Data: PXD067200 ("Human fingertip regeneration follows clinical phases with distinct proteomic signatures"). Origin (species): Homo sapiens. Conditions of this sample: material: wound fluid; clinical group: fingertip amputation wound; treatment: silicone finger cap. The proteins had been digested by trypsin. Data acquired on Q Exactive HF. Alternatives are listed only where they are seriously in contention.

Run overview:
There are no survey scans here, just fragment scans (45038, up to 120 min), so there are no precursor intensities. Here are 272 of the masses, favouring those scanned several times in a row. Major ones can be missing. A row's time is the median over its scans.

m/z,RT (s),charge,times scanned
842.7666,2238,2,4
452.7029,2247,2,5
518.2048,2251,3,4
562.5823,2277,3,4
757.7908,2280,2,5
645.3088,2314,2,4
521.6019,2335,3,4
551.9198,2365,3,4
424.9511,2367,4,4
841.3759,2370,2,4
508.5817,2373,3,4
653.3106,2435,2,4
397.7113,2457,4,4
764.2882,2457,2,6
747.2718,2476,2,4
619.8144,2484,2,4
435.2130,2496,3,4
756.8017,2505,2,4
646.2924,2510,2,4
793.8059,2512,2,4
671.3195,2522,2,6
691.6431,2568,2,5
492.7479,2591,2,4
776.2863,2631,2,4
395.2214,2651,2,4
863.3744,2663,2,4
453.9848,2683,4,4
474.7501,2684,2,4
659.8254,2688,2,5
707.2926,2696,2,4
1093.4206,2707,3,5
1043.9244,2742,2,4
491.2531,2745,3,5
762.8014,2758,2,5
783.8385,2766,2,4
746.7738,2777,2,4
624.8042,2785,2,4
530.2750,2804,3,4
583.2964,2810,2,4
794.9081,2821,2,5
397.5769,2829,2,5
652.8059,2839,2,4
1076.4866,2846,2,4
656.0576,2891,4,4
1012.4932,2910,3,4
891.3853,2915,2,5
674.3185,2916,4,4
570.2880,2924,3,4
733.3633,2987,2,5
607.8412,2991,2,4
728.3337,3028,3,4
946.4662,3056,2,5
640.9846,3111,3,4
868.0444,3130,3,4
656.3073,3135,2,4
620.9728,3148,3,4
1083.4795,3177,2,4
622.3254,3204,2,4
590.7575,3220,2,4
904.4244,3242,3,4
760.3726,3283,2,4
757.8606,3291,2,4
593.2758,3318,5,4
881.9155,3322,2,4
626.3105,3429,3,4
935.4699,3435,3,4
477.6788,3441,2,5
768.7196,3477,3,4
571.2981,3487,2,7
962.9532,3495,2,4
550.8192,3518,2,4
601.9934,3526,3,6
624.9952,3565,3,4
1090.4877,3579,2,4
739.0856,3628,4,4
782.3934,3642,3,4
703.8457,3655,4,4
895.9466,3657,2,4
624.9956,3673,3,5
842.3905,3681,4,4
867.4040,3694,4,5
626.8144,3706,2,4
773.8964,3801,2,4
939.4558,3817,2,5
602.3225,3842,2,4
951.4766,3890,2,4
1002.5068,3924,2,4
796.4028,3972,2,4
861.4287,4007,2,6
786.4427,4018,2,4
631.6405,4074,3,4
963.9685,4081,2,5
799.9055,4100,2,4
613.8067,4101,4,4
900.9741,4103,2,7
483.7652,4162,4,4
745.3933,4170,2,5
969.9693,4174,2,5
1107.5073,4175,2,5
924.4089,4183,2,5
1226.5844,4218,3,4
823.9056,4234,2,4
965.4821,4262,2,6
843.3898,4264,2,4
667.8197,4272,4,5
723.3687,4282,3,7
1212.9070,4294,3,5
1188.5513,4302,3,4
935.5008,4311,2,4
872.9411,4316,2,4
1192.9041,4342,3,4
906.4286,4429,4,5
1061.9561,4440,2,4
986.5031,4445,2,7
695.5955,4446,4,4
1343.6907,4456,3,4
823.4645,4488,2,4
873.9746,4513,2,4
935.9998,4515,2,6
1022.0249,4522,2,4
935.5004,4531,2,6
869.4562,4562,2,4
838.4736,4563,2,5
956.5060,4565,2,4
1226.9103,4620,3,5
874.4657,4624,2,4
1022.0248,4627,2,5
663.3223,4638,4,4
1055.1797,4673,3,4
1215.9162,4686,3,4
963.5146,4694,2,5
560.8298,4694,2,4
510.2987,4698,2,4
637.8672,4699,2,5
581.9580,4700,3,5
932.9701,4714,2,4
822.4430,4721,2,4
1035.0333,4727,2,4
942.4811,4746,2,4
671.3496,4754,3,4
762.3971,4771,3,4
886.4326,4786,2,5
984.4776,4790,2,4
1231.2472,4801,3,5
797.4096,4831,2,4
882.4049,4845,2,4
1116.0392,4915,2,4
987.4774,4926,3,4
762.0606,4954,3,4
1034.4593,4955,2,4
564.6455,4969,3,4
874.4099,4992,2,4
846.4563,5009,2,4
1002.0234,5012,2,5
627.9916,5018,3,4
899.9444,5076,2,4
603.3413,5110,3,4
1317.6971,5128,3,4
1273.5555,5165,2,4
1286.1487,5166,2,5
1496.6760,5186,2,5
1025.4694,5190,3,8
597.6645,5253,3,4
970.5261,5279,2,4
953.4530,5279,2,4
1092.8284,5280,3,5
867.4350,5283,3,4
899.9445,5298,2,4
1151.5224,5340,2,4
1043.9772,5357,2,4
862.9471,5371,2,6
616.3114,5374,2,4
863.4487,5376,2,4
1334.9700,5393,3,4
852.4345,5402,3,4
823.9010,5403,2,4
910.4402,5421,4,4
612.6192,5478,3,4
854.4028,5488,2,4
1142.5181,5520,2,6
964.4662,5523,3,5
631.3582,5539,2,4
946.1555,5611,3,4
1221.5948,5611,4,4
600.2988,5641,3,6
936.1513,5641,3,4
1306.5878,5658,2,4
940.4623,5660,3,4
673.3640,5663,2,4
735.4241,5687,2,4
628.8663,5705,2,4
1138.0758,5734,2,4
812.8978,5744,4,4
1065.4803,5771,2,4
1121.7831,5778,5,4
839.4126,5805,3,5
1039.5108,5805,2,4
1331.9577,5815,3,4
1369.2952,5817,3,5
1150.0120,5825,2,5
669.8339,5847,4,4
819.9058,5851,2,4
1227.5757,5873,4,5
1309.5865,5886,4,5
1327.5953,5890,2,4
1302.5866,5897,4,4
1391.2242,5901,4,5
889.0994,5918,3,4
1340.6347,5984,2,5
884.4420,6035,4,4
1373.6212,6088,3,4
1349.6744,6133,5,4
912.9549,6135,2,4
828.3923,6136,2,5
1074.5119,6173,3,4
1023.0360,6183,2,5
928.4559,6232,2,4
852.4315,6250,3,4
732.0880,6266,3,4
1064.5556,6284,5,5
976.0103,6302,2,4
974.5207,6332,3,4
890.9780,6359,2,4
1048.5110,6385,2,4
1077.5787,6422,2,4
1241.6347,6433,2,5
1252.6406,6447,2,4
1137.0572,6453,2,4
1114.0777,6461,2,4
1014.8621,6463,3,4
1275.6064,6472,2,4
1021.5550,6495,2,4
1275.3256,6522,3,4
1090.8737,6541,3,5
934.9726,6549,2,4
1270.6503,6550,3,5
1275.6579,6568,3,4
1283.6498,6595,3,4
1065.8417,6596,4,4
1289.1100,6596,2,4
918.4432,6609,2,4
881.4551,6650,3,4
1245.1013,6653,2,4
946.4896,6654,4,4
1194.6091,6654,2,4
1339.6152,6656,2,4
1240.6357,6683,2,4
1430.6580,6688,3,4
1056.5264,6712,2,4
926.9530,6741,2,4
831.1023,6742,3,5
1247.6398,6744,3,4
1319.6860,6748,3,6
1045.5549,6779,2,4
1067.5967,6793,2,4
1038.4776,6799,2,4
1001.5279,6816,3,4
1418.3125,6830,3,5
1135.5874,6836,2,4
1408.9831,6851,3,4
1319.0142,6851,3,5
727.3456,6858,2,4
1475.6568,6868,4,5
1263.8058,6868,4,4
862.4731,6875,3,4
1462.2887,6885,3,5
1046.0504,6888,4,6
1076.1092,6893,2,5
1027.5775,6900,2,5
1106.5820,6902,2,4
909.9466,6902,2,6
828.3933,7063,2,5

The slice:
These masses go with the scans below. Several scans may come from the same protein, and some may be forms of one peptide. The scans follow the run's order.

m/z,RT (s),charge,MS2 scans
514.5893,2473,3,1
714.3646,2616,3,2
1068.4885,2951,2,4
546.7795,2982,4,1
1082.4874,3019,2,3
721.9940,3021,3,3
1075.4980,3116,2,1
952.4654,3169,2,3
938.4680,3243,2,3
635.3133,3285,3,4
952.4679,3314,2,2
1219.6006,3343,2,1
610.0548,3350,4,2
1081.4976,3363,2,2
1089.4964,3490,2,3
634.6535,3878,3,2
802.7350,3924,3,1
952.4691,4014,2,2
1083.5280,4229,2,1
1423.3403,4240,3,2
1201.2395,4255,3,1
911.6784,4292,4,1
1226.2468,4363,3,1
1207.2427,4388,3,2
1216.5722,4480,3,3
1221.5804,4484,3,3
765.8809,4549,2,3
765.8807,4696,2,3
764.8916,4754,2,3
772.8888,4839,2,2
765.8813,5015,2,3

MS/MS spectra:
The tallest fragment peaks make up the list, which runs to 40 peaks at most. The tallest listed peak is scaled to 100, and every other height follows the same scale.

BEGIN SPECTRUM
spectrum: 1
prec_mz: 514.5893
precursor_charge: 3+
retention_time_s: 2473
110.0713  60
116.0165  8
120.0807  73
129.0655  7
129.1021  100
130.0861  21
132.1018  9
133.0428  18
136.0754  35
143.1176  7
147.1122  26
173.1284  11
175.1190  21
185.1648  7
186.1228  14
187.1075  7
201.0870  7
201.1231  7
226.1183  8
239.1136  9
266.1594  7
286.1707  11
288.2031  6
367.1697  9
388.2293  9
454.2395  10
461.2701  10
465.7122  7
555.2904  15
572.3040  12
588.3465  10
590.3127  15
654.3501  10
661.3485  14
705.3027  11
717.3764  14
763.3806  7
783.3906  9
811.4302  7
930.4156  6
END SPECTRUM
Likeliest peptide: HKVYAC(cam)EVTHQGL, probability 90%
Fragment ions:
ion	m/z
imm H	110.07
y1	132.10
imm C(cam)	133.04
imm Y	136.08
b2	266.16
int THQ	367.17
y4	454.24
y5	555.29
y6	654.35
y7	783.39

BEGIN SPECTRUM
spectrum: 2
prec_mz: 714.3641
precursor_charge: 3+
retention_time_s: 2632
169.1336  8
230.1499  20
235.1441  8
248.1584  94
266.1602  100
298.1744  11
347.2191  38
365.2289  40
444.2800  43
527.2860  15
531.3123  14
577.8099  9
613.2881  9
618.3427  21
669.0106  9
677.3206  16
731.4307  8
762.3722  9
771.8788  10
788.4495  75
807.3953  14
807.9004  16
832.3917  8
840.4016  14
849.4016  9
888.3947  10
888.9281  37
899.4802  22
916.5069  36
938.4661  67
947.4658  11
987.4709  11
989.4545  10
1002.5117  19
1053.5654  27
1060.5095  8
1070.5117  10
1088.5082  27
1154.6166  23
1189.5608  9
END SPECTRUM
Compared with scan 1, the neutral mass is about 599.32 Da heavier. The peaks in common include that scan's b2. Moved by the same mass: that scan's y1 to 731.43 (y7 here), y4 to 1053.57 (y10 here), y5 to 1154.62 (y11 here).
Likeliest peptide: HKVYAC(cam)EVTHQGLSSPVTK, probability 99%
Fragment ions:
ion	m/z
y2-H2O	230.15
y2	248.16
b2	266.16
int PVT	298.17
b3-H2O	347.22
b3	365.23
y4	444.28
y10(2+)	527.29
y5	531.31
y11(2+)	577.81
b10(2+)	613.29
y6	618.34
b11(2+)	677.32
y7	731.43
b13(2+)	762.37
y14(2+)	771.88
y8	788.45
y15(2+)	807.40
y15(2+)+i	807.90
b15-H2O(2+)	840.40
b15(2+)	849.40
b7	888.39
y16(2+)	888.93
y9-NH3	899.48
y9	916.51
y17(2+)	938.47
b17(2+)	947.47
b8	987.47
y18(2+)	1002.51
y10	1053.57
b9-H2O	1070.51
b9	1088.51
y11	1154.62

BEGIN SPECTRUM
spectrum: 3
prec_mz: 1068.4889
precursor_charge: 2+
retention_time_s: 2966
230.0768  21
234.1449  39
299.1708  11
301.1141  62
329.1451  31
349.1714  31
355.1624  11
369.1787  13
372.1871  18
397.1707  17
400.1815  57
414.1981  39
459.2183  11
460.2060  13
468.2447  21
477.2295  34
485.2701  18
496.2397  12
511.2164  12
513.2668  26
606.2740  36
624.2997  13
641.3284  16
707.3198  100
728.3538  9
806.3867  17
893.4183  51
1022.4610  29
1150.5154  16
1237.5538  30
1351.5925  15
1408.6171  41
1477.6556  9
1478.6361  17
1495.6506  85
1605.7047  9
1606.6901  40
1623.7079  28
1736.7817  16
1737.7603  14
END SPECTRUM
Likeliest peptide: VDNALQSGNSQESVTEQDSK, probability 99%
Fragment ions:
ion	m/z
int DN	230.08
y2	234.14
int NAL	299.17
int DNA	301.11
b3	329.15
y3	349.17
a4	372.19
b4	400.18
int DNAL	414.20
y4-H2O	459.22
y4-NH3	460.21
y4	477.23
a5	485.27
b5-NH3	496.24
b5	513.27
y5	606.27
b6-NH3	624.30
b6	641.33
y6	707.32
b7	728.35
y7	806.39
y8	893.42
y9	1022.46
y10	1150.52
y11	1237.55
y12	1351.59
y13	1408.62
y14-NH3	1478.64
y14	1495.65
y15-H2O	1605.70
y15-NH3	1606.69
y15	1623.71
y16	1736.78

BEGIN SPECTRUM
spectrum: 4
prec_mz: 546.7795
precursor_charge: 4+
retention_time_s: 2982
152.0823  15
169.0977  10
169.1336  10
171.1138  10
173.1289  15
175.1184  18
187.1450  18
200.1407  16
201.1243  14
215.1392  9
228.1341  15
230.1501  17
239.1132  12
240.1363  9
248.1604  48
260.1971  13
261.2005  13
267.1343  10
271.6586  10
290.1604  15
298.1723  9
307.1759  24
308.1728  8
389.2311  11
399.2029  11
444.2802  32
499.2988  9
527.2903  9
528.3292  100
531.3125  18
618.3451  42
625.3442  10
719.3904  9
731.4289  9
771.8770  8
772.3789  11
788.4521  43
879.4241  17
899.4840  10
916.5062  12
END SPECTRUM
Compared with scan 2, the neutral mass is about 43.02 Da heavier. The peaks in common include scan 2's y4, y5, y6, y7, y8, y9, y10(2+) and y14(2+).
Likeliest peptide: (carb)-HKVYAC(cam)EVTHQGLSSPVTK, probability 65% or HK(carb)VYAC(cam)EVTHQGLSSPVTK, probability 15%
Fragment ions (best match):
ion	m/z
y2-H2O	230.15
y2	248.16
y4	444.28
y10(2+)	527.29
y5	531.31
y6	618.35
y7	731.43
y14(2+)	771.88
y14(2+)+i	772.38
y8	788.45
y9-NH3	899.48
y9	916.51

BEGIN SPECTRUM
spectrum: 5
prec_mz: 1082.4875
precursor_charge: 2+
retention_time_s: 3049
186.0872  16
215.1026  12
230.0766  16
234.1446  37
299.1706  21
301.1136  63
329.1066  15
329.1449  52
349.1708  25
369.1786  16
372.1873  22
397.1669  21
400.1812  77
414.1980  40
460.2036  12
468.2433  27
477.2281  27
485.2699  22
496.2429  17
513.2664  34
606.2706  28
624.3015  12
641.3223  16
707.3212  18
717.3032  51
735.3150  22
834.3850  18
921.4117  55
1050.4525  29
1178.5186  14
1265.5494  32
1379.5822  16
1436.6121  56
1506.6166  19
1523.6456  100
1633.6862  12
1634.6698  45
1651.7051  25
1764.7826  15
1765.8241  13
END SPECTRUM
Compared with scan 3, this peptide measures about 28.00 Da heavier. Recurring here: scan 3's b3, b4, b5, b6, y2, y3, y4 and y5. Shifted by that mass: that scan's y6 to 735.32, y7 to 834.39, y8 to 921.41, y9 to 1050.45, y10 to 1178.52.
Likeliest peptide: VDNALQSGNSQESVT(fo)EQDSK, probability 80% or VDNALQSGNSQES(fo)VTEQDSK, probability 5%
Fragment ions (best match):
ion	m/z
int NA	186.09
b2	215.10
int DN	230.08
y2	234.14
int NAL	299.17
int DNA	301.11
b3	329.14
y3	349.17
a4	372.19
b4	400.18
int DNAL	414.20
y4-NH3	460.20
y4	477.23
a5	485.27
b5-NH3	496.24
b5	513.27
y5	606.27
b6-NH3	624.30
b6	641.32
y6-H2O	717.30
y6	735.32
y7	834.39
y8	921.41
y9	1050.45
y10	1178.52
y11	1265.55
y12	1379.58
y13	1436.61
y14-NH3	1506.62
y14	1523.65
y15-H2O	1633.69
y15-NH3	1634.67
y15	1651.71
y16	1764.78

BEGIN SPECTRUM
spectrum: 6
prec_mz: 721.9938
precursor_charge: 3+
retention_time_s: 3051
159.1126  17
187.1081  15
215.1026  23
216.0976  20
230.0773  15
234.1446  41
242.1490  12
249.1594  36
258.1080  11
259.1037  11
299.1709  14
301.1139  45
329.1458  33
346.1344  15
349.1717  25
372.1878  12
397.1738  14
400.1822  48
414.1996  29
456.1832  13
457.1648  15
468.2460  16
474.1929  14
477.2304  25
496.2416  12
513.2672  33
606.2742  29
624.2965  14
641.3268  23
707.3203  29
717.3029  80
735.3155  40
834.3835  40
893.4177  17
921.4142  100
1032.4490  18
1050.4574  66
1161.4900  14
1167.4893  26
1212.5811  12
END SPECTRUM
Against scan 3, the neutral mass is about 28.00 Da heavier. Recurring here: that scan's b3, b4, b5, b6, y2, y3, y4 and y5. Moved by the same mass: that scan's y6 to 735.32, y7 to 834.38, y8 to 921.41, y9 to 1050.46.
Likeliest peptide: VDNALQSGNSQESVT(fo)EQDSK, probability 90%
Fragment ions:
ion	m/z
a2	187.11
b2	215.10
int QS	216.10
int DN	230.08
y2	234.14
int LQ	242.15
int QE	258.11
int SGN	259.10
int NAL	299.17
int DNA	301.11
b3	329.15
int SGNS	346.13
y3	349.17
a4	372.19
b4	400.18
int DNAL	414.20
y4	477.23
b5-NH3	496.24
b5	513.27
y5	606.27
b6-NH3	624.30
b6	641.33
y6-H2O	717.30
y6	735.32
y7	834.38
y8	921.41
y9-H2O	1032.45
y9	1050.46
y10-NH3	1161.49

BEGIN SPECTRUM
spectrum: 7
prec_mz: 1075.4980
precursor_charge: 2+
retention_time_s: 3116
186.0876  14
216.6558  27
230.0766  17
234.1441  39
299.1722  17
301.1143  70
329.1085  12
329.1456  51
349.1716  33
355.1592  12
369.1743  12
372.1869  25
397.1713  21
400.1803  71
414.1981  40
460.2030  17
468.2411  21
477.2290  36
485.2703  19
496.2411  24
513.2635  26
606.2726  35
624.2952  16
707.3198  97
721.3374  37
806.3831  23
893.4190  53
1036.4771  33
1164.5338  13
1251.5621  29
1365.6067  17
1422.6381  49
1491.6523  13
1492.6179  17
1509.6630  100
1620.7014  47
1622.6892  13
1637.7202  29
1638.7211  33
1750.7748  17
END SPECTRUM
Compared with scan 3, this peptide measures about 14.02 Da heavier. Shared peaks include scan 3's b5, y2, y3, y4, y5, y6, y7 and y8. Shifted by that mass: that scan's y9 to 1036.48, y10 to 1164.53, y11 to 1251.56, y12 to 1365.61, y13 to 1422.64.
Likeliest peptide: VDNALQSGNSQE(me)SVTEQDSK, probability 90%
Fragment ions:
ion	m/z
int NA	186.09
int DN	230.08
y2	234.14
int NAL	299.17
int DNA	301.11
b3	329.15
y3	349.17
a4	372.19
b4	400.18
int DNAL	414.20
y4-NH3	460.20
y4	477.23
a5	485.27
b5-NH3	496.24
b5	513.26
y5	606.27
b6-NH3	624.30
y6	707.32
y7	806.38
y8	893.42
y9	1036.48
y10	1164.53
y11	1251.56
y12	1365.61
y13	1422.64
y14-H2O	1491.65
y14-NH3	1492.62
y14	1509.66
y15-NH3	1620.70
y15	1637.72
y15+i	1638.72

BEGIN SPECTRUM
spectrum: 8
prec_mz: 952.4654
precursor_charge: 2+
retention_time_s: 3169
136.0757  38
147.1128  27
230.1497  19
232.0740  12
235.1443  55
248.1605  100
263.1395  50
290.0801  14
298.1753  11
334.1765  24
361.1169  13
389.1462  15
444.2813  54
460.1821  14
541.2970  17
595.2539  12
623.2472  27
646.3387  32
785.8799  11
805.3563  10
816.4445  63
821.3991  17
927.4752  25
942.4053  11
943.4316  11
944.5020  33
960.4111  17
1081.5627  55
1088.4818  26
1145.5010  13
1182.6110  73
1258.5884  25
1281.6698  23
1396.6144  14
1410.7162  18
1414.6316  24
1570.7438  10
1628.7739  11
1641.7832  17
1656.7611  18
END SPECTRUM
Likeliest peptide: VYAC(cam)EVTHQGLSS(fo)PVTK, probability 65% or VYAC(cam)EVTHQGLS(fo)SPVTK, probability 20%
Fragment ions (best match):
ion	m/z
imm Y	136.08
y1	147.11
y2-H2O	230.15
int AC(cam)	232.07
a2	235.14
y2	248.16
b2	263.14
int C(cam)E	290.08
int PVT	298.18
b3	334.18
int AC(cam)E	361.12
int C(cam)EV	389.15
y4	444.28
int AC(cam)EV	460.18
y5-H2O	541.30
a5	595.25
b5	623.25
y6	646.34
y14(2+)	785.88
b7-H2O	805.36
y8	816.44
y15(2+)	821.40
y9-NH3	927.48
b8-H2O	942.41
y9	944.50
y10	1081.56
b9	1088.48
b10	1145.50
y11	1182.61
b11	1258.59
y12	1281.67
y13	1410.72
y14	1570.74
a15	1628.77
y15	1641.78
b15	1656.76

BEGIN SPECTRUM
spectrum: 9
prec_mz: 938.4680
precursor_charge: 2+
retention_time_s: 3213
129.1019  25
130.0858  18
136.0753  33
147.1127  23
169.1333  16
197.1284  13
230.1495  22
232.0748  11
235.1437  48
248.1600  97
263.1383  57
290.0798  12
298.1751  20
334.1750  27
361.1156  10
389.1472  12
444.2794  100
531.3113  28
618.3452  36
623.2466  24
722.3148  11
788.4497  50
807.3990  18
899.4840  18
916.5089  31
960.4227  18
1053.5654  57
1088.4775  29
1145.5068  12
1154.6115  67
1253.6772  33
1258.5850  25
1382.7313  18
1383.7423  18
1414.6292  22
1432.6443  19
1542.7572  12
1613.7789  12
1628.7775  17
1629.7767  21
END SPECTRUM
Against scan 2, the neutral mass is about 265.15 Da lighter. The peaks in common include that scan's y4, y5, y6, y8, y9, y10, y11 and y15(2+). Shifted by that mass: that scan's b7 to 623.25 (b5 here), b8 to 722.31 (b6 here).
Likeliest peptide: VYAC(cam)EVTHQGLSSPVTK, probability 99%
Fragment ions:
ion	m/z
y1-H2O	129.10
y1-NH3	130.09
imm Y	136.08
y1	147.11
int PV-CO	169.13
int PV	197.13
y2-H2O	230.15
int AC(cam)	232.07
a2	235.14
y2	248.16
b2	263.14
int C(cam)E	290.08
int PVT	298.18
b3	334.18
int AC(cam)E	361.12
int C(cam)EV	389.15
y4	444.28
y5	531.31
y6	618.35
b5	623.25
b6	722.31
y8	788.45
y15(2+)	807.40
y9-NH3	899.48
y9	916.51
b8	960.42
y10	1053.57
b9	1088.48
b10	1145.51
y11	1154.61
y12	1253.68
b11	1258.59
y13	1382.73
y13+i	1383.74
b13-H2O	1414.63
b13	1432.64
y14	1542.76
y15	1613.78
b15	1628.78
b15+i	1629.78

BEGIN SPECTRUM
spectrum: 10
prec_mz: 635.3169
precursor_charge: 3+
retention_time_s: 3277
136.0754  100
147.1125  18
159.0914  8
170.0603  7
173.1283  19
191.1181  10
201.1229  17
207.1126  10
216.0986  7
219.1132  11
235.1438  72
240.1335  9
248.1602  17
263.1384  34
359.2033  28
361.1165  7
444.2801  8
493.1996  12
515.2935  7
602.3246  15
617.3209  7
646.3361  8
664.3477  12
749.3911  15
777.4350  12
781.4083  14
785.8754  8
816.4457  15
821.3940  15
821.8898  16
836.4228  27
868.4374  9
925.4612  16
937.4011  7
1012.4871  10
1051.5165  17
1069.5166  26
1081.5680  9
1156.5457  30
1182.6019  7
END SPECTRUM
Likeliest peptide: VYAC(cam)EVTHQGLSS(fo)PVTK, probability 45% or VYAC(cam)EVTHQGLS(fo)SPVTK, probability 45%
Fragment ions (best match):
ion	m/z
imm Y	136.08
y1	147.11
int VT-CO	173.13
int VT	201.12
a2	235.14
y2	248.16
b2	263.14
int AC(cam)E	361.12
y4	444.28
y6	646.34
y14(2+)	785.88
y8	816.45
y15(2+)	821.39
y15(2+)+i	821.89
y10	1081.57
y11	1182.60

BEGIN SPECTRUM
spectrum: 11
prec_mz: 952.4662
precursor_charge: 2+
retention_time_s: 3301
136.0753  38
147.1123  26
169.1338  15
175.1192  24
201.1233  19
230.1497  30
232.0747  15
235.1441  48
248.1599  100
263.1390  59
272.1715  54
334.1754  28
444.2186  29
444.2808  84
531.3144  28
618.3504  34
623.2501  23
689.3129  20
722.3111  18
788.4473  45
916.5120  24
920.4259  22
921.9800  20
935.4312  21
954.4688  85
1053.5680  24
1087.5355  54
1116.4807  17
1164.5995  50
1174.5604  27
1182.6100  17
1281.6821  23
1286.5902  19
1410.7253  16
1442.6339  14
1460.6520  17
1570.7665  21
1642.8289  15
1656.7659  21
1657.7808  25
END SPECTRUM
Against scan 9, this peptide measures about 28.00 Da heavier. The peaks in common include scan 9's y1, y2, y4, y5, y6, y8, y9 and y10. Moved by the same mass: scan 9's b9 to 1116.48, b11 to 1286.59, b13 to 1460.65, b15 to 1656.77, y11 to 1182.61.
Likeliest peptide: VYAC(cam)EVT(fo)HQGLSSPVTK, probability 90%
Fragment ions:
ion	m/z
imm Y	136.08
y1	147.11
int LS	201.12
y2-H2O	230.15
int AC(cam)	232.07
a2	235.14
y2	248.16
b2	263.14
b3	334.18
y4	444.28
y5	531.31
y6	618.35
b5	623.25
b6	722.31
y8	788.45
y9	916.51
y10	1053.57
b9	1116.48
y11-H2O	1164.60
y11	1182.61
y12	1281.68
b11	1286.59
y13	1410.73
b13-H2O	1442.63
b13	1460.65
y14	1570.77
b15	1656.77
b15+i	1657.78

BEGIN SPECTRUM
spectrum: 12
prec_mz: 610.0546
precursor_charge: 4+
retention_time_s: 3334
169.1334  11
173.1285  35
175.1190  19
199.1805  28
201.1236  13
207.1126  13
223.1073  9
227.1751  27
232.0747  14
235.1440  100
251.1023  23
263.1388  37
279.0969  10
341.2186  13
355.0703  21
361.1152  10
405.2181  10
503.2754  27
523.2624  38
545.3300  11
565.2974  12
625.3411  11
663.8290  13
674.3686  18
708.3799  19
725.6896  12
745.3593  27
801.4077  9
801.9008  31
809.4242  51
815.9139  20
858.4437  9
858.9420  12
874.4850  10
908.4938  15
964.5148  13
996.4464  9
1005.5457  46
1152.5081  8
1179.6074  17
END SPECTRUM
Likeliest peptide: VYAC(cam)EVTHQGLSSPVTK(cam)SFNR, probability 40%
Fragment ions:
ion	m/z
int VT-CO	173.13
y1	175.12
int VT	201.12
int AC(cam)	232.07
a2	235.14
b2	263.14
int AC(cam)E	361.12
y6(2+)	405.22
y8(2+)	503.28
y4	523.26
y5	708.38
y19(3+)	725.69
y6	809.42
y15(2+)	858.44
y15(2+)+i	858.94
y7	908.49
y8	1005.55
y10	1179.61

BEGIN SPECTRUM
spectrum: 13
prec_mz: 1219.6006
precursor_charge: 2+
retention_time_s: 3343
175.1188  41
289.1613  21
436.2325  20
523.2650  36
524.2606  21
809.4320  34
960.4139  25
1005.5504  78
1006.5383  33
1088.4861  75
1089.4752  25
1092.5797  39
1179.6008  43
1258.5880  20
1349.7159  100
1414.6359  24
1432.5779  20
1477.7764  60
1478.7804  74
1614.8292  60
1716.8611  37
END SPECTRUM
Likeliest peptide: VYAC(cam)EVTHQGLSSPVTK(cm)SFNR, probability 35%
Fragment ions:
ion	m/z
y1	175.12
y2	289.16
y3	436.23
y4	523.27
b8	960.41
y8	1006.54
b9	1088.49
b11	1258.59
b13-H2O	1414.64
y13	1478.78
y15	1716.86

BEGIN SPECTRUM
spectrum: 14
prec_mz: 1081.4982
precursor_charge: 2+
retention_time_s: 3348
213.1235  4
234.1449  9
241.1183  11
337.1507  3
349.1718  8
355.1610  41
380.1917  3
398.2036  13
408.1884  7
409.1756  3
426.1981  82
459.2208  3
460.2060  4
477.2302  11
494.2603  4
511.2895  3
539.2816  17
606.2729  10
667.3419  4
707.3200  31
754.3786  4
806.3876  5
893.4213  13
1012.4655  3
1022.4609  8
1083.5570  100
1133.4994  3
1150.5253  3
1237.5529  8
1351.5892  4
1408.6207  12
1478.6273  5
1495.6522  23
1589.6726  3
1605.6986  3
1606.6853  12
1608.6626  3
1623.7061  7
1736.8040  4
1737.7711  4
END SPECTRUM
Relative to scan 3, the neutral mass is about 26.02 Da heavier. Shared peaks include scan 3's y9, y10, y11, y12, y13, y14, y15 and y16. Moved by the same mass: that scan's b3 to 355.16, b4 to 426.20, b5 to 539.28, b6 to 667.34, b7 to 754.38.
Likeliest peptide: (+26)-VDNALQSGNSQESVTEQDSK, probability 85%
Fragment ions:
ion	m/z
a2	213.12
y2	234.14
b2	241.12
b3-H2O	337.15
y3	349.17
b3	355.16
a4	398.20
b4-H2O	408.19
b4-NH3	409.18
b4	426.20
y4-H2O	459.22
y4-NH3	460.21
y4	477.23
a5	511.29
b5	539.28
y5	606.27
b6	667.34
y6	707.32
b7	754.38
y7	806.39
y8	893.42
b10	1012.47
y9	1022.46
y10-NH3	1133.50
y10	1150.53
y11	1237.55
y12	1351.59
y13	1408.62
y14-NH3	1478.63
y14	1495.65
y15-H2O	1605.70
y15-NH3	1606.69
y15	1623.71
y16	1736.80

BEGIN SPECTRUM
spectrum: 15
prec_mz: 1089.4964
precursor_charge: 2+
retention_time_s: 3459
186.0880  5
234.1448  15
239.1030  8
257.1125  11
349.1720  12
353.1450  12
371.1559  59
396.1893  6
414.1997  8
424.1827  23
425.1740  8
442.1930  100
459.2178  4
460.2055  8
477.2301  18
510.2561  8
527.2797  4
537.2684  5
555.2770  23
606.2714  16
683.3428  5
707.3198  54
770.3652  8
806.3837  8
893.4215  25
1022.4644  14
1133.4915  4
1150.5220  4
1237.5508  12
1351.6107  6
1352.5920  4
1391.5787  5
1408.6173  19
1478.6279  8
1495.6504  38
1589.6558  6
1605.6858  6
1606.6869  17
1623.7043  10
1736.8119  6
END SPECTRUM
Against scan 3, the neutral mass is about 42.01 Da heavier. The peaks in common include that scan's y7, y8, y9, y10, y11, y13, y14 and y15. Shifted by that mass: scan 3's b3 to 371.16, b4 to 442.19, b5 to 555.28, b7 to 770.37.
Likeliest peptide: (ac)-VDNALQSGNSQESVTEQDSK, probability 60%
Fragment ions:
ion	m/z
int NA	186.09
y2	234.14
b2-H2O	239.10
b2	257.11
y3	349.17
b3-H2O	353.15
b3	371.16
a4	414.20
b4-H2O	424.18
b4	442.19
y4-H2O	459.22
y4-NH3	460.21
y4	477.23
a5	527.28
b5-H2O	537.27
b5	555.28
y5	606.27
y6	707.32
b7	770.37
y7	806.38
y8	893.42
y9	1022.46
y10-NH3	1133.49
y10	1150.52
y11	1237.55
y13	1408.62
y14-NH3	1478.63
y14	1495.65
y15-H2O	1605.69
y15-NH3	1606.69
y15	1623.70

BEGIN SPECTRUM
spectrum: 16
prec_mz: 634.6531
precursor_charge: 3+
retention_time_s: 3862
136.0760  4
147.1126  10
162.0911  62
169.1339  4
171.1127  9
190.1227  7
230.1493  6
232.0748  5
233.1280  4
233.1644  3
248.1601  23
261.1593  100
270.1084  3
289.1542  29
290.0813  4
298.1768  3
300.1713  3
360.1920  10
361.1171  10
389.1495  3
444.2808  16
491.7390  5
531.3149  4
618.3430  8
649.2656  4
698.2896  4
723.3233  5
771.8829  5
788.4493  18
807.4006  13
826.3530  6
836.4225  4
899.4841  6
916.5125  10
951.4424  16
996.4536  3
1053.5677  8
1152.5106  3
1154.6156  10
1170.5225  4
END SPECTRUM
Against scan 9, the neutral mass is about 26.02 Da heavier. Shared peaks include scan 9's y4, y5, y6, y8, y9, y10, y11 and y15(2+). Shifted by that mass: that scan's b2 to 289.15, b3 to 360.19, b5 to 649.27.
Likeliest peptide: (+26)-VYAC(cam)EVTHQGLSSPVTK, probability 85%
Fragment ions:
ion	m/z
imm Y	136.08
y1	147.11
int GL	171.11
y2-H2O	230.15
int AC(cam)	232.07
y2	248.16
a2	261.16
b2	289.15
int C(cam)E	290.08
int PVT	298.18
b3	360.19
int AC(cam)E	361.12
int C(cam)EV	389.15
y4	444.28
y5	531.31
y6	618.34
b5	649.27
y14(2+)	771.88
y8	788.45
y15(2+)	807.40
y9-NH3	899.48
y9	916.51
y10	1053.57
y11	1154.62

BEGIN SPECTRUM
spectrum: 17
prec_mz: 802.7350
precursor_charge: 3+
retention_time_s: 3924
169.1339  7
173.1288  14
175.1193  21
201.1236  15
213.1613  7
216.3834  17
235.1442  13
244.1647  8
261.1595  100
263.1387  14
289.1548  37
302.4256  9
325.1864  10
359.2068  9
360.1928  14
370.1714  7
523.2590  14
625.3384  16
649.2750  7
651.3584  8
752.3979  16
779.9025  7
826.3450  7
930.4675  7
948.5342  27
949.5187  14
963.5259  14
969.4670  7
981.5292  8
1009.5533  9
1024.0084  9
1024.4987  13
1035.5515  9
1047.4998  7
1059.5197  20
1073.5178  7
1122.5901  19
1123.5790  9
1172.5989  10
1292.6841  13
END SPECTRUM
Against scan 16, this peptide measures about 504.25 Da heavier. Shared peaks include that scan's b2, b3 and b5. Shifted by that mass: scan 16's y1 to 651.36 (y5 here), y2 to 752.40 (y6 here), y4 to 948.53 (y8 here), y5 to 1035.55 (y9 here), y6 to 1122.59 (y10 here).
Likeliest peptide: (+26)-VYAC(cam)EVTHQGLSSPVTKSFNR, probability 85%
Fragment ions:
ion	m/z
int VT-CO	173.13
y1	175.12
int VT	201.12
a2	261.16
b2	289.15
b3	360.19
y4	523.26
b5	649.28
y5	651.36
y6	752.40
y8	948.53
y18(2+)	1024.01
y9	1035.55
b19(2+)	1059.52
y10	1122.59
y12	1292.68

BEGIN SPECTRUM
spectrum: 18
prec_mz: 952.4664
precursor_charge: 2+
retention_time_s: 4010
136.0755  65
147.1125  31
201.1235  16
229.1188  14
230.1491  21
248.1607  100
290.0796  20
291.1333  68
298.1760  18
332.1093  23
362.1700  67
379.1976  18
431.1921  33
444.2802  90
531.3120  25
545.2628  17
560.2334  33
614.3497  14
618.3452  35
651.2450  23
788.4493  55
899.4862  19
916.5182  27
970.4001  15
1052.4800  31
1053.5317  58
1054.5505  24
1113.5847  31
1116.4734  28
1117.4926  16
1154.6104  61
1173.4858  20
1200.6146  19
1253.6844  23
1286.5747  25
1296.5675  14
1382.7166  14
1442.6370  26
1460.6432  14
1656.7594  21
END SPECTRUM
The same precursor as scan 11, but 12 min later. A modification may sit on another residue here, which would move the fragments between the two sites. The peaks in common include scan 11's b15, y1, y2, y4, y5, y6, y8 and y9.
Likeliest peptide: (fo)-VYAC(cam)EVTHQGLSSPVTK, probability 80%
Fragment ions:
ion	m/z
imm Y	136.08
y1	147.11
int VT	201.12
int EV	229.12
y2-H2O	230.15
y2	248.16
int C(cam)E	290.08
b2	291.13
int PVT	298.18
b3	362.17
y4	444.28
y5	531.31
y6	618.35
b5	651.25
y8	788.45
y9-NH3	899.49
y9	916.52
b8-H2O	970.40
b9	1116.47
y11	1154.61
b10	1173.49
y12	1253.68
b11	1286.57
y13	1382.72
b13-H2O	1442.64
b13	1460.64
b15	1656.76

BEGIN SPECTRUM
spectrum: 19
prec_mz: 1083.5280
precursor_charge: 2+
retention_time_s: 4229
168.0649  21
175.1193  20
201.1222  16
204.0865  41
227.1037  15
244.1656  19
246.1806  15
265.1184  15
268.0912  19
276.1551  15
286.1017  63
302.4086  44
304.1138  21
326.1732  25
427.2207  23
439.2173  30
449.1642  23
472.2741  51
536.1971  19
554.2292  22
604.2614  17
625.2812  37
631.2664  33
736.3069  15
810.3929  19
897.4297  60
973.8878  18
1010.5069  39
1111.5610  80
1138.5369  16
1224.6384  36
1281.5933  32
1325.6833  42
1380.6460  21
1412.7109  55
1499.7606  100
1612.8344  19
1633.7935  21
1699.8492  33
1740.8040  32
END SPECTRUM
Likeliest peptide: DSTYSLSSTLTLSK(cam)ADYEK, probability 90%
Fragment ions:
ion	m/z
int SL	201.12
int TY	265.12
y2	276.16
b3-H2O	286.10
b3	304.11
y3	439.22
b4-H2O	449.16
b5-H2O	536.20
y5	625.28
b7-H2O	736.31
y6	810.39
y7	897.43
y8	1010.51
y9	1111.56
b11-H2O	1138.54
y10	1224.64
y11	1325.68
y12	1412.71
y13	1499.76
b15	1612.83
y15	1699.85

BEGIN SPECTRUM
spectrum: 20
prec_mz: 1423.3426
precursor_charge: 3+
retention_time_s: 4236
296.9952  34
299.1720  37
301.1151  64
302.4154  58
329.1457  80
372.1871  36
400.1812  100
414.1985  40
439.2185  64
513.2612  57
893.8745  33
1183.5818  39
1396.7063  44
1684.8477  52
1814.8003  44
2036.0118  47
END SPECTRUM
Likeliest peptide: unassigned

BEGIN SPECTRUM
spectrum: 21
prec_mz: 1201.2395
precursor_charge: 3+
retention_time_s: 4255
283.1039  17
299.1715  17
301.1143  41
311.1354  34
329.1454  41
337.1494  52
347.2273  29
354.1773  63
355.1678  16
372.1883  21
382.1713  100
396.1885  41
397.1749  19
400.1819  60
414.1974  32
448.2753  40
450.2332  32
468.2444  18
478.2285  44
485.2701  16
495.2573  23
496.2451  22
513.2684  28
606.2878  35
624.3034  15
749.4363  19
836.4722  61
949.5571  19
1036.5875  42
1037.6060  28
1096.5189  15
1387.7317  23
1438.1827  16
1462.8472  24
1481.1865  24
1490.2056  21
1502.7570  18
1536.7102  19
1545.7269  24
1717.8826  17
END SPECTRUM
Likeliest peptide: unknown

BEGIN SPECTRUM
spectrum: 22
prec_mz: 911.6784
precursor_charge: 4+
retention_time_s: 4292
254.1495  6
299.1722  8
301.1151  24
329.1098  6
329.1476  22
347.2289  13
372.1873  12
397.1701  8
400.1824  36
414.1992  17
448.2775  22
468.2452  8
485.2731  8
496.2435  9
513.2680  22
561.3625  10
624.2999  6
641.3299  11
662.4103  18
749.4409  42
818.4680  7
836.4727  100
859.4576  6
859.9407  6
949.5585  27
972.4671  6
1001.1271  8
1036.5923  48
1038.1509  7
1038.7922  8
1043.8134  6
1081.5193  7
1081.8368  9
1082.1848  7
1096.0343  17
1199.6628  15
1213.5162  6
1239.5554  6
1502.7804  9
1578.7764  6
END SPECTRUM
Likeliest peptide: VDNALQSGNSQESVTEQDSKDSTYSLSSTLTLSK with an aluminium ion in place of three protons (+23.958 Da); the site is not settled, probability 40%
Fragment ions:
ion	m/z
int NAL	299.17
int DNA	301.12
b3	329.15
y3	347.23
a4	372.19
b4	400.18
int DNAL	414.20
y4	448.28
a5	485.27
b5-NH3	496.24
b5	513.27
y5	561.36
b6-NH3	624.30
b6	641.33
y6	662.41
y7	749.44
y8-H2O	818.47
y8	836.47
y16(2+)	859.46
y9	949.56
y18-NH3(2+)	972.47
y10	1036.59
y30(3+)	1082.18
y20(2+)	1096.03
y11	1199.66
y14	1502.78

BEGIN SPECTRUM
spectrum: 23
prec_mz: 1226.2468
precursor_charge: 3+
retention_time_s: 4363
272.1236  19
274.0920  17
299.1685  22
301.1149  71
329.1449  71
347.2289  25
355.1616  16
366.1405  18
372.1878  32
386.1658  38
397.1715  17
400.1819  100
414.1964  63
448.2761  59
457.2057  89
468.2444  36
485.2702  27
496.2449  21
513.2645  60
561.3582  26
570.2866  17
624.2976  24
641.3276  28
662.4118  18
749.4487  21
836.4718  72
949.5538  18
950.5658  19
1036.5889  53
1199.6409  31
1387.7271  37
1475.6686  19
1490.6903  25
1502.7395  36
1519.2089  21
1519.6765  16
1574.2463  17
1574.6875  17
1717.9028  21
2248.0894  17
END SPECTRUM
Likeliest peptide: VDNALQSGNSQESVTEQD(cam)SKDSTYSLSSTLTLSK, probability 15% or VDNALQSGNSQESVTE(cam)QDSKDSTYSLSSTLTLSK, probability 10% or VDNALQSGNSQESVTEQDSK(cam)DSTYSLSSTLTLSK, probability 5%
Fragment ions (best match):
ion	m/z
int NAL	299.17
int QD(cam)	301.11
b3	329.14
y3	347.23
a4	372.19
b4	400.18
int DNAL	414.20
y4	448.28
a5	485.27
b5-NH3	496.24
b5	513.26
y5	561.36
b6-NH3	624.30
b6	641.33
y6	662.41
y7	749.45
y8	836.47
y9	949.55
y10	1036.59
y11	1199.64
y13	1387.73
y14	1502.74
y29-NH3(2+)	1574.25
y16	1717.90
y20	2248.09

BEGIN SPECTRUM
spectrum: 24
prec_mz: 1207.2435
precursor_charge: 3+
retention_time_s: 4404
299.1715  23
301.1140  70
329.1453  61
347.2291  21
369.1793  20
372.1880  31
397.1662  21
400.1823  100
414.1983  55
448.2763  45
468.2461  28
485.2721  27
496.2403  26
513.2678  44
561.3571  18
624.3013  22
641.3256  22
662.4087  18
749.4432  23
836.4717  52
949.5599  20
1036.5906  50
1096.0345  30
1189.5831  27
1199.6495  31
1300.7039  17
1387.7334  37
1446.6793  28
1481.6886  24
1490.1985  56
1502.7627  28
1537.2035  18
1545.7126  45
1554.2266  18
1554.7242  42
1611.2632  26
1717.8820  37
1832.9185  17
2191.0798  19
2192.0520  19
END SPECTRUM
Against scan 3, the neutral mass is about 1483.75 Da heavier. Recurring here: scan 3's b3, b4, b5 and b6. Shifted by that mass: scan 3's y2 to 1717.88 (y16 here), y3 to 1832.92 (y17 here), y6 to 2191.08 (y20 here).
Likeliest peptide: VDNALQSGNSQESVTEQDSKDSTYSLSSTLTLSK, probability 99%
Fragment ions:
ion	m/z
int NAL	299.17
int DNA	301.11
b3	329.15
y3	347.23
a4	372.19
b4	400.18
int DNAL	414.20
y4	448.28
a5	485.27
b5-NH3	496.24
b5	513.27
y5	561.36
b6-NH3	624.30
b6	641.33
y6	662.41
y7	749.44
y8	836.47
y9	949.56
y10	1036.59
y20(2+)	1096.03
y11	1199.65
y12	1300.70
y13	1387.73
y27(2+)	1446.68
y28-NH3(2+)	1481.69
y28(2+)	1490.20
y14	1502.76
y29-NH3(2+)	1545.71
y29(2+)	1554.23
y29(2+)+i	1554.72
y16	1717.88
y17	1832.92
y20	2191.08

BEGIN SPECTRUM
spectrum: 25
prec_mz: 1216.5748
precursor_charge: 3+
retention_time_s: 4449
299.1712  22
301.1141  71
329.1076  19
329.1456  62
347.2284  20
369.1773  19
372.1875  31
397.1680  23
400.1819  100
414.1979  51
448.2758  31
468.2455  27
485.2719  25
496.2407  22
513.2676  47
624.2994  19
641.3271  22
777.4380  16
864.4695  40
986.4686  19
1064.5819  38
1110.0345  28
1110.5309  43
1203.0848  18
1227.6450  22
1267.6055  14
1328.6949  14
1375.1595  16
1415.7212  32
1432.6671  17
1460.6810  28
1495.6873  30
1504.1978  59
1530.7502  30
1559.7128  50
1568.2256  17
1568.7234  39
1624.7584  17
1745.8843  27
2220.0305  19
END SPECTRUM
Relative to scan 24, this peptide measures about 27.99 Da heavier. The peaks in common include scan 24's b3, b4, b5, b6, y3 and y4. Moved by the same mass: that scan's y7 to 777.44, y8 to 864.47, y10 to 1064.58, y11 to 1227.65, y12 to 1328.69.
Likeliest peptide: VDNALQSGNSQESVTEQDSKDSTYSLSS(fo)TLTLSK, probability 50% or VDNALQSGNSQESVTEQDSKDSTYSLSST(fo)LTLSK, probability 35%
Fragment ions (best match):
ion	m/z
int NAL	299.17
int DNA	301.11
b3	329.15
y3	347.23
a4	372.19
b4	400.18
int DNAL	414.20
y4	448.28
a5	485.27
b5-NH3	496.24
b5	513.27
b6-NH3	624.30
b6	641.33
y7	777.44
y8	864.47
y10	1064.58
y20(2+)	1110.03
y20(2+)+i	1110.53
y22(2+)	1203.08
y11	1227.65
y23(2+)	1267.61
y12	1328.69
y25(2+)	1375.16
y13	1415.72
y27(2+)	1460.68
y28-NH3(2+)	1495.69
y28(2+)	1504.20
y14	1530.75
y29-NH3(2+)	1559.71
y29(2+)	1568.23
y29(2+)+i	1568.72
y30(2+)	1624.76
y16	1745.88

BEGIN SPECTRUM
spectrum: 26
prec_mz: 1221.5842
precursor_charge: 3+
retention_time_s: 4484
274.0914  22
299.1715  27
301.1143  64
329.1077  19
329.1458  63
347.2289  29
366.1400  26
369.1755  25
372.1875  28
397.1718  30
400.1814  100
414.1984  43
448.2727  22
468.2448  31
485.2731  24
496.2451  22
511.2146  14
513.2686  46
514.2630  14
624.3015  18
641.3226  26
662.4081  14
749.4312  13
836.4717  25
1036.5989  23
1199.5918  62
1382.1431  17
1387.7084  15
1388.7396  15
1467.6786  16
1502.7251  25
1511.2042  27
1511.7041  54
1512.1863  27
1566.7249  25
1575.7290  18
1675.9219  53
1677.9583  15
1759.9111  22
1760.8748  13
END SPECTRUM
Likeliest peptide: no confident match

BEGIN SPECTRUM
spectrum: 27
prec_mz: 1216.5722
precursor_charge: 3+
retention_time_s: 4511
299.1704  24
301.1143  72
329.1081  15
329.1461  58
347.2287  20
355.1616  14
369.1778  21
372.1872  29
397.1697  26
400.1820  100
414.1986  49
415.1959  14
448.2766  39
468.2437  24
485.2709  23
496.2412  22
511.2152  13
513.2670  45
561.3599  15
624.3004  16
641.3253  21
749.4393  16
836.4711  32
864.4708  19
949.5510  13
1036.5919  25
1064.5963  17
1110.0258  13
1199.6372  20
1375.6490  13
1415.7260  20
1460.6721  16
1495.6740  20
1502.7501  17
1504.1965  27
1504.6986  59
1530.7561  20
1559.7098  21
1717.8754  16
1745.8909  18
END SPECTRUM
Likeliest peptide: VDNALQSGNSQESVTEQDSKDS(fo)TYSLSSTLTLSK, probability 50% or VDNALQSGNSQESVTEQDSKDST(fo)YSLSSTLTLSK, probability 30%
Fragment ions (best match):
ion	m/z
int NAL	299.17
int DNA	301.11
b3	329.15
y3	347.23
a4	372.19
b4	400.18
int DNAL	414.20
y4	448.28
a5	485.27
b5-NH3	496.24
b5	513.27
y5	561.36
b6-NH3	624.30
b6	641.33
y7	749.44
y8	836.47
y9	949.55
y10	1036.59
y20(2+)	1110.03
y13	1415.73
y27(2+)	1460.67
y28-NH3(2+)	1495.67
y28(2+)	1504.20
y28(2+)+i	1504.70
y14	1530.76
y29-NH3(2+)	1559.71
y16	1745.89

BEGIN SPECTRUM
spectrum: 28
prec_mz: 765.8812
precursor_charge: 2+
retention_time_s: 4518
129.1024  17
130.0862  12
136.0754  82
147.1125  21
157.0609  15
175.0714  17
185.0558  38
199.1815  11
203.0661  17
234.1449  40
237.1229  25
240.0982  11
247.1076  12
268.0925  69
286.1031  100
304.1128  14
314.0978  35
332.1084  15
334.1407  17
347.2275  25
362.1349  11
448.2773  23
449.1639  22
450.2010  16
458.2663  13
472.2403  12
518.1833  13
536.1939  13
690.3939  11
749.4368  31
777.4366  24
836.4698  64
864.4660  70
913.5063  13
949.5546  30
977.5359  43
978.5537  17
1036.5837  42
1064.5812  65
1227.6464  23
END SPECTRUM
Compared with scan 19, the neutral mass is about 635.29 Da lighter. The peaks in common include scan 19's b3. Shifted by that mass: that scan's y11 to 690.39 (y6 here), y13 to 864.47 (y8 here).
Likeliest peptide: DSTYSLSST(fo)LTLSK, probability 50% or DSTYSLS(fo)STLTLSK, probability 15% or DSTYSLSS(fo)TLTLSK, probability 15%
Fragment ions (best match):
ion	m/z
y1-H2O	129.10
y1-NH3	130.09
imm Y	136.08
y1	147.11
a2	175.07
b2-H2O	185.06
b2	203.07
y2	234.14
b3-H2O	286.10
b3	304.11
y3	347.23
y4	448.28
b4-H2O	449.16
b5-H2O	536.19
y6	690.39
y7	777.44
y8	864.47
y10	1064.58
y11	1227.65

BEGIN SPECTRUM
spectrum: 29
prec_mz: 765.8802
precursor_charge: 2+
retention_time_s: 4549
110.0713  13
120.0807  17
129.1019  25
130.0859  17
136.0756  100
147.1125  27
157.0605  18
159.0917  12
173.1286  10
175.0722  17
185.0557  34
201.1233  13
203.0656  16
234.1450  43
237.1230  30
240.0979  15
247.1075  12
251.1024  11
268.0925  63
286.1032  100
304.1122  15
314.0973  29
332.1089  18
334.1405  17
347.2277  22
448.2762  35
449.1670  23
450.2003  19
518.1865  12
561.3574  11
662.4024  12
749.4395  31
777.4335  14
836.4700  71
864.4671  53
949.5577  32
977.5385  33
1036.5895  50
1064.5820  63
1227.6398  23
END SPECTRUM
Likeliest peptide: DSTYS(fo)LSSTLTLSK, probability 50% or DSTYSLSS(fo)TLTLSK, probability 20% or DSTYSLS(fo)STLTLSK, probability 20%
Fragment ions (best match):
ion	m/z
y1-H2O	129.10
y1-NH3	130.09
imm Y	136.08
y1	147.11
int LS-CO	173.13
a2	175.07
b2-H2O	185.06
int LS	201.12
b2	203.07
y2	234.15
b3-H2O	286.10
b3	304.11
y3	347.23
y4	448.28
b4-H2O	449.17
y5	561.36
y6	662.40
y7	749.44
y8	836.47
y9	949.56
y10	1064.58
y11	1227.64

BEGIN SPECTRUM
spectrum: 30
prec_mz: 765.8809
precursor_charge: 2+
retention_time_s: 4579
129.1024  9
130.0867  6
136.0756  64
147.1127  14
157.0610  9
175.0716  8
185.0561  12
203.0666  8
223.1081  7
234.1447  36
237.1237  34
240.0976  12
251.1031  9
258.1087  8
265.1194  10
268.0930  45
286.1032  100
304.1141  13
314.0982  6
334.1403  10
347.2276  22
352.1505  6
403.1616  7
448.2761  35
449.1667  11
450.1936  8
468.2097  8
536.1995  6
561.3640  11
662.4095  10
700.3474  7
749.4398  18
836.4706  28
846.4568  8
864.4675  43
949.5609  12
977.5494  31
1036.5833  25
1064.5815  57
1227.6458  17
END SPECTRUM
Relative to scan 24, the neutral mass is about 2088.96 Da lighter. Recurring here: that scan's y3, y4, y5, y6 and y7.
Likeliest peptide: DSTYSLS(fo)STLTLSK, probability 90%
Fragment ions:
ion	m/z
y1-H2O	129.10
y1-NH3	130.09
imm Y	136.08
y1	147.11
a2	175.07
b2-H2O	185.06
b2	203.07
int YS-CO	223.11
y2	234.14
int TY-CO	237.12
int YS	251.10
int TY	265.12
b3-H2O	286.10
b3	304.11
int STY-H2O	334.14
y3	347.23
int STY	352.15
y4	448.28
b4-H2O	449.17
b5-H2O	536.20
y5	561.36
y6	662.41
y7	749.44
y8-H2O	846.46
y8	864.47
y9	977.55
y10	1064.58
y11	1227.65

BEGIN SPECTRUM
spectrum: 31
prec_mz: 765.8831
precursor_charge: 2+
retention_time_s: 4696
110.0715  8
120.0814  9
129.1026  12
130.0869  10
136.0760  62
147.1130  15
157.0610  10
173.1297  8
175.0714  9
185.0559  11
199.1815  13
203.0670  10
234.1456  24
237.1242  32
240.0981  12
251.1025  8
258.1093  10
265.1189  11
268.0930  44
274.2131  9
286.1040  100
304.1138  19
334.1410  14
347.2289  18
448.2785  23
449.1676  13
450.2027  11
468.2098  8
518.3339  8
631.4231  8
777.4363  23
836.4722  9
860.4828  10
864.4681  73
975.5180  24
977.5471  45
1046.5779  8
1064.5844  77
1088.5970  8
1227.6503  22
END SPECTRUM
Same precursor as scan 30, but 2 min later. A modification may sit on another residue here, which would move the fragments between the two sites. Recurring here: scan 30's y1, y2, y3, y4, y8, y9, y10 and y11.
Likeliest peptide: DSTYSLSS(fo)TLTLSK, probability 50% or DSTYSLSST(fo)LTLSK, probability 35%
Fragment ions (best match):
ion	m/z
y1-H2O	129.10
y1-NH3	130.09
imm Y	136.08
y1	147.11
a2	175.07
b2-H2O	185.06
b2	203.07
y2	234.15
int TY-CO	237.12
int YS	251.10
int TY	265.12
b3-H2O	286.10
b3	304.11
y3	347.23
y4	448.28
b4-H2O	449.17
y7	777.44
y8	864.47
y9	977.55
y10-H2O	1046.58
y10	1064.58
y11	1227.65

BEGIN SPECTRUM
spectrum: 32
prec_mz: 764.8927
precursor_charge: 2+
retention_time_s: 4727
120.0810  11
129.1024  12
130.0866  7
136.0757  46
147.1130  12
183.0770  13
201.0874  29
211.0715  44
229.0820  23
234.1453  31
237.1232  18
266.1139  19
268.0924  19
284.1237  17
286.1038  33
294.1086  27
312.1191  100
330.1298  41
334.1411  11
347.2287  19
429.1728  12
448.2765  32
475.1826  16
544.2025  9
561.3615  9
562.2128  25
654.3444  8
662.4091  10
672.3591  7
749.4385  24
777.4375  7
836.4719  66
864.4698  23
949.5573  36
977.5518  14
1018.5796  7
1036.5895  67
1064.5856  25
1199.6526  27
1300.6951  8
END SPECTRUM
Against scan 30, the neutral mass is about 1.98 Da lighter. The peaks in common include scan 30's y1, y2, y3, y4, y5, y6 and y7.
Likeliest peptide: (+26)-DSTYSLSSTLTLSK, probability 90%
Fragment ions:
ion	m/z
y1-H2O	129.10
y1-NH3	130.09
imm Y	136.08
y1	147.11
a2	201.09
b2-H2O	211.07
b2	229.08
y2	234.15
b3-H2O	312.12
b3	330.13
y3	347.23
y4	448.28
b4-H2O	475.18
y5	561.36
b5-H2O	562.21
y6	662.41
y7	749.44
y8	836.47
y9	949.56
y10-H2O	1018.58
y10	1036.59
y11	1199.65
y12	1300.70

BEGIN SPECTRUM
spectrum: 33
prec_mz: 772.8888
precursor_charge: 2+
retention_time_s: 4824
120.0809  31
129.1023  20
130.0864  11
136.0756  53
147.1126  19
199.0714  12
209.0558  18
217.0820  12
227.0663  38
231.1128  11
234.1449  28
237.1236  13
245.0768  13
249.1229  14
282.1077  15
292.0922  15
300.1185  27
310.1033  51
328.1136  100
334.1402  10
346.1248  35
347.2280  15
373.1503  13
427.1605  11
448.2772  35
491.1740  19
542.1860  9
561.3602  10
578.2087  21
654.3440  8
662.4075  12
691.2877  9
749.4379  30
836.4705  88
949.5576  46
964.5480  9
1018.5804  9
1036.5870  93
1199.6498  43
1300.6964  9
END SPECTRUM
Against scan 30, the neutral mass is about 14.02 Da heavier. Shared peaks include scan 30's y1, y2, y3, y4, y5, y6 and y7.
Likeliest peptide: (ac)-DSTYSLSSTLTLSK, probability 85%
Fragment ions:
ion	m/z
y1-H2O	129.10
y1-NH3	130.09
imm Y	136.08
y1	147.11
a2	217.08
b2-H2O	227.07
y2	234.14
b2	245.08
b3-H2O	328.11
b3	346.12
y3	347.23
y4	448.28
b4-H2O	491.17
y5	561.36
b5-H2O	578.21
y6	662.41
b6-H2O	691.29
y7	749.44
y8	836.47
y9	949.56
y10-H2O	1018.58
y10	1036.59
y11	1199.65
y12	1300.70

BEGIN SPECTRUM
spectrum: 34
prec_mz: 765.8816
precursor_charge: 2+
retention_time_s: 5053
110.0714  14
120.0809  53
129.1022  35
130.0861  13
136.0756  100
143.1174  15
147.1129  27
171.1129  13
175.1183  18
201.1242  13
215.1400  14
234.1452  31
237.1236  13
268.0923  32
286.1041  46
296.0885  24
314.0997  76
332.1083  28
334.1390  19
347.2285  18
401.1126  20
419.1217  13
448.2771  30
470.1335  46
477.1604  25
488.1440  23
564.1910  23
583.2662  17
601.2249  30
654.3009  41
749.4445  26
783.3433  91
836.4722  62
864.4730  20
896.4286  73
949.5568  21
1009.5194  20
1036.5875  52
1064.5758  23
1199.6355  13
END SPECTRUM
Likeliest peptide: DS(fo)TYSLSSTLTLSK, probability 45% or DST(fo)YSLSSTLTLSK, probability 30% or (fo)-DSTYSLSSTLTLSK, probability 15%
Fragment ions (best match):
ion	m/z
y1-H2O	129.10
y1-NH3	130.09
imm Y	136.08
y1	147.11
int SL	201.12
int TL	215.14
y2	234.15
b3-H2O	314.10
b3	332.11
y3	347.23
y4	448.28
b4-H2O	477.16
b5-H2O	564.19
y7	749.44
y8	836.47
y9	949.56
y10	1036.59

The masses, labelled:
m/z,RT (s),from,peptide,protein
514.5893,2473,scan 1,HKVYAC(cam)EVTHQGL,Immunoglobulin kappa light chain (P0DOX7) (or a close relative)
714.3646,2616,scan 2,HKVYAC(cam)EVTHQGLSSPVTK,Immunoglobulin kappa light chain (P0DOX7) (or a close relative)
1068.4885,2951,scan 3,VDNALQSGNSQESVTEQDSK,Immunoglobulin kappa light chain (P0DOX7) (or a close relative)
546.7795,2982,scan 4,(carb)-HKVYAC(cam)EVTHQGLSSPVTK (uncertain),"Immunoglobulin kappa light chain (P0DOX7) (or a close relative), if the peptide is right"
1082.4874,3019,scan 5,VDNALQSGNSQESVT(fo)EQDSK (site uncertain),Immunoglobulin kappa light chain (P0DOX7) (or a close relative)
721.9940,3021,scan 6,VDNALQSGNSQESVT(fo)EQDSK,Immunoglobulin kappa light chain (P0DOX7) (or a close relative)
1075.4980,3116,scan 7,VDNALQSGNSQE(me)SVTEQDSK,Immunoglobulin kappa light chain (P0DOX7) (or a close relative)
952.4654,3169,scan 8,VYAC(cam)EVTHQGLSS(fo)PVTK (site uncertain),Immunoglobulin kappa light chain (P0DOX7) (or a close relative)
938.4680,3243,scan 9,VYAC(cam)EVTHQGLSSPVTK,Immunoglobulin kappa light chain (P0DOX7) (or a close relative)
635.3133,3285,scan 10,VYAC(cam)EVTHQGLSS(fo)PVTK (site uncertain),Immunoglobulin kappa light chain (P0DOX7) (or a close relative)
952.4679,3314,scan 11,VYAC(cam)EVT(fo)HQGLSSPVTK,Immunoglobulin kappa light chain (P0DOX7) (or a close relative)
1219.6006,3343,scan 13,VYAC(cam)EVTHQGLSSPVTK(cm)SFNR (only a guess),"Immunoglobulin kappa light chain (P0DOX7) (or a close relative), if the peptide is right"
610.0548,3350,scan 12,VYAC(cam)EVTHQGLSSPVTK(cam)SFNR (only a guess),"Immunoglobulin kappa light chain (P0DOX7) (or a close relative), if the peptide is right"
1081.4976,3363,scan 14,(+26)-VDNALQSGNSQESVTEQDSK,Immunoglobulin kappa light chain (P0DOX7) (or a close relative)
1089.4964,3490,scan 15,(ac)-VDNALQSGNSQESVTEQDSK (uncertain),"Immunoglobulin kappa light chain (P0DOX7) (or a close relative), if the peptide is right"
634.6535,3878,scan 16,(+26)-VYAC(cam)EVTHQGLSSPVTK,Immunoglobulin kappa light chain (P0DOX7) (or a close relative)
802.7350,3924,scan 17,(+26)-VYAC(cam)EVTHQGLSSPVTKSFNR,Immunoglobulin kappa light chain (P0DOX7) (or a close relative)
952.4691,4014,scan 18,(fo)-VYAC(cam)EVTHQGLSSPVTK (uncertain),"Immunoglobulin kappa light chain (P0DOX7) (or a close relative), if the peptide is right"
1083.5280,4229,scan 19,DSTYSLSSTLTLSK(cam)ADYEK,Immunoglobulin kappa light chain (P0DOX7) (or a close relative)
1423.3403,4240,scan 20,unknown,-
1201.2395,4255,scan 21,unknown,-
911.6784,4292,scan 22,VDNALQSGNSQESVTEQDSKDSTYSLSSTLTLSK + an aluminium ion in place of three protons (+23.958 Da) (site open) (only a guess),"Immunoglobulin kappa light chain (P0DOX7) (or a close relative), if the peptide is right"
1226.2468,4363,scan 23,VDNALQSGNSQESVTEQD(cam)SKDSTYSLSSTLTLSK (only a guess),"Immunoglobulin kappa light chain (P0DOX7) (or a close relative), if the peptide is right"
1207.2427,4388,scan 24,VDNALQSGNSQESVTEQDSKDSTYSLSSTLTLSK,Immunoglobulin kappa light chain (P0DOX7) (or a close relative)
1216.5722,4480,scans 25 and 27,VDNALQSGNSQESVTEQDSKDSTYSLSS(fo)TLTLSK (site uncertain),Immunoglobulin kappa light chain (P0DOX7) (or a close relative)
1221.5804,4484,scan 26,unknown,-
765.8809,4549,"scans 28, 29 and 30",DSTYSLS(fo)STLTLSK,Immunoglobulin kappa light chain (P0DOX7) (or a close relative)
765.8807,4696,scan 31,DSTYSLSS(fo)TLTLSK (site uncertain),Immunoglobulin kappa light chain (P0DOX7) (or a close relative)
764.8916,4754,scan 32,(+26)-DSTYSLSSTLTLSK,Immunoglobulin kappa light chain (P0DOX7) (or a close relative)
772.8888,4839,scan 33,(ac)-DSTYSLSSTLTLSK,Immunoglobulin kappa light chain (P0DOX7) (or a close relative)
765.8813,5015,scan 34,DS(fo)TYSLSSTLTLSK (site uncertain),Immunoglobulin kappa light chain (P0DOX7) (or a close relative)

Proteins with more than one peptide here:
- Scans 1, 2, 3, 5, 6, 7, 8, 9, 10, 11, 14, 16, 17, 19, 24, 25, 29, 30, 31, 32, 33 and 34: 8 peptides of Immunoglobulin kappa light chain (P0DOX7). These scans cover residues 150-211 of its 214 residues. Each could also come from a close relative. Scans 4, 12, 13, 15, 18, 22, 23, 27 and 28 may belong here too.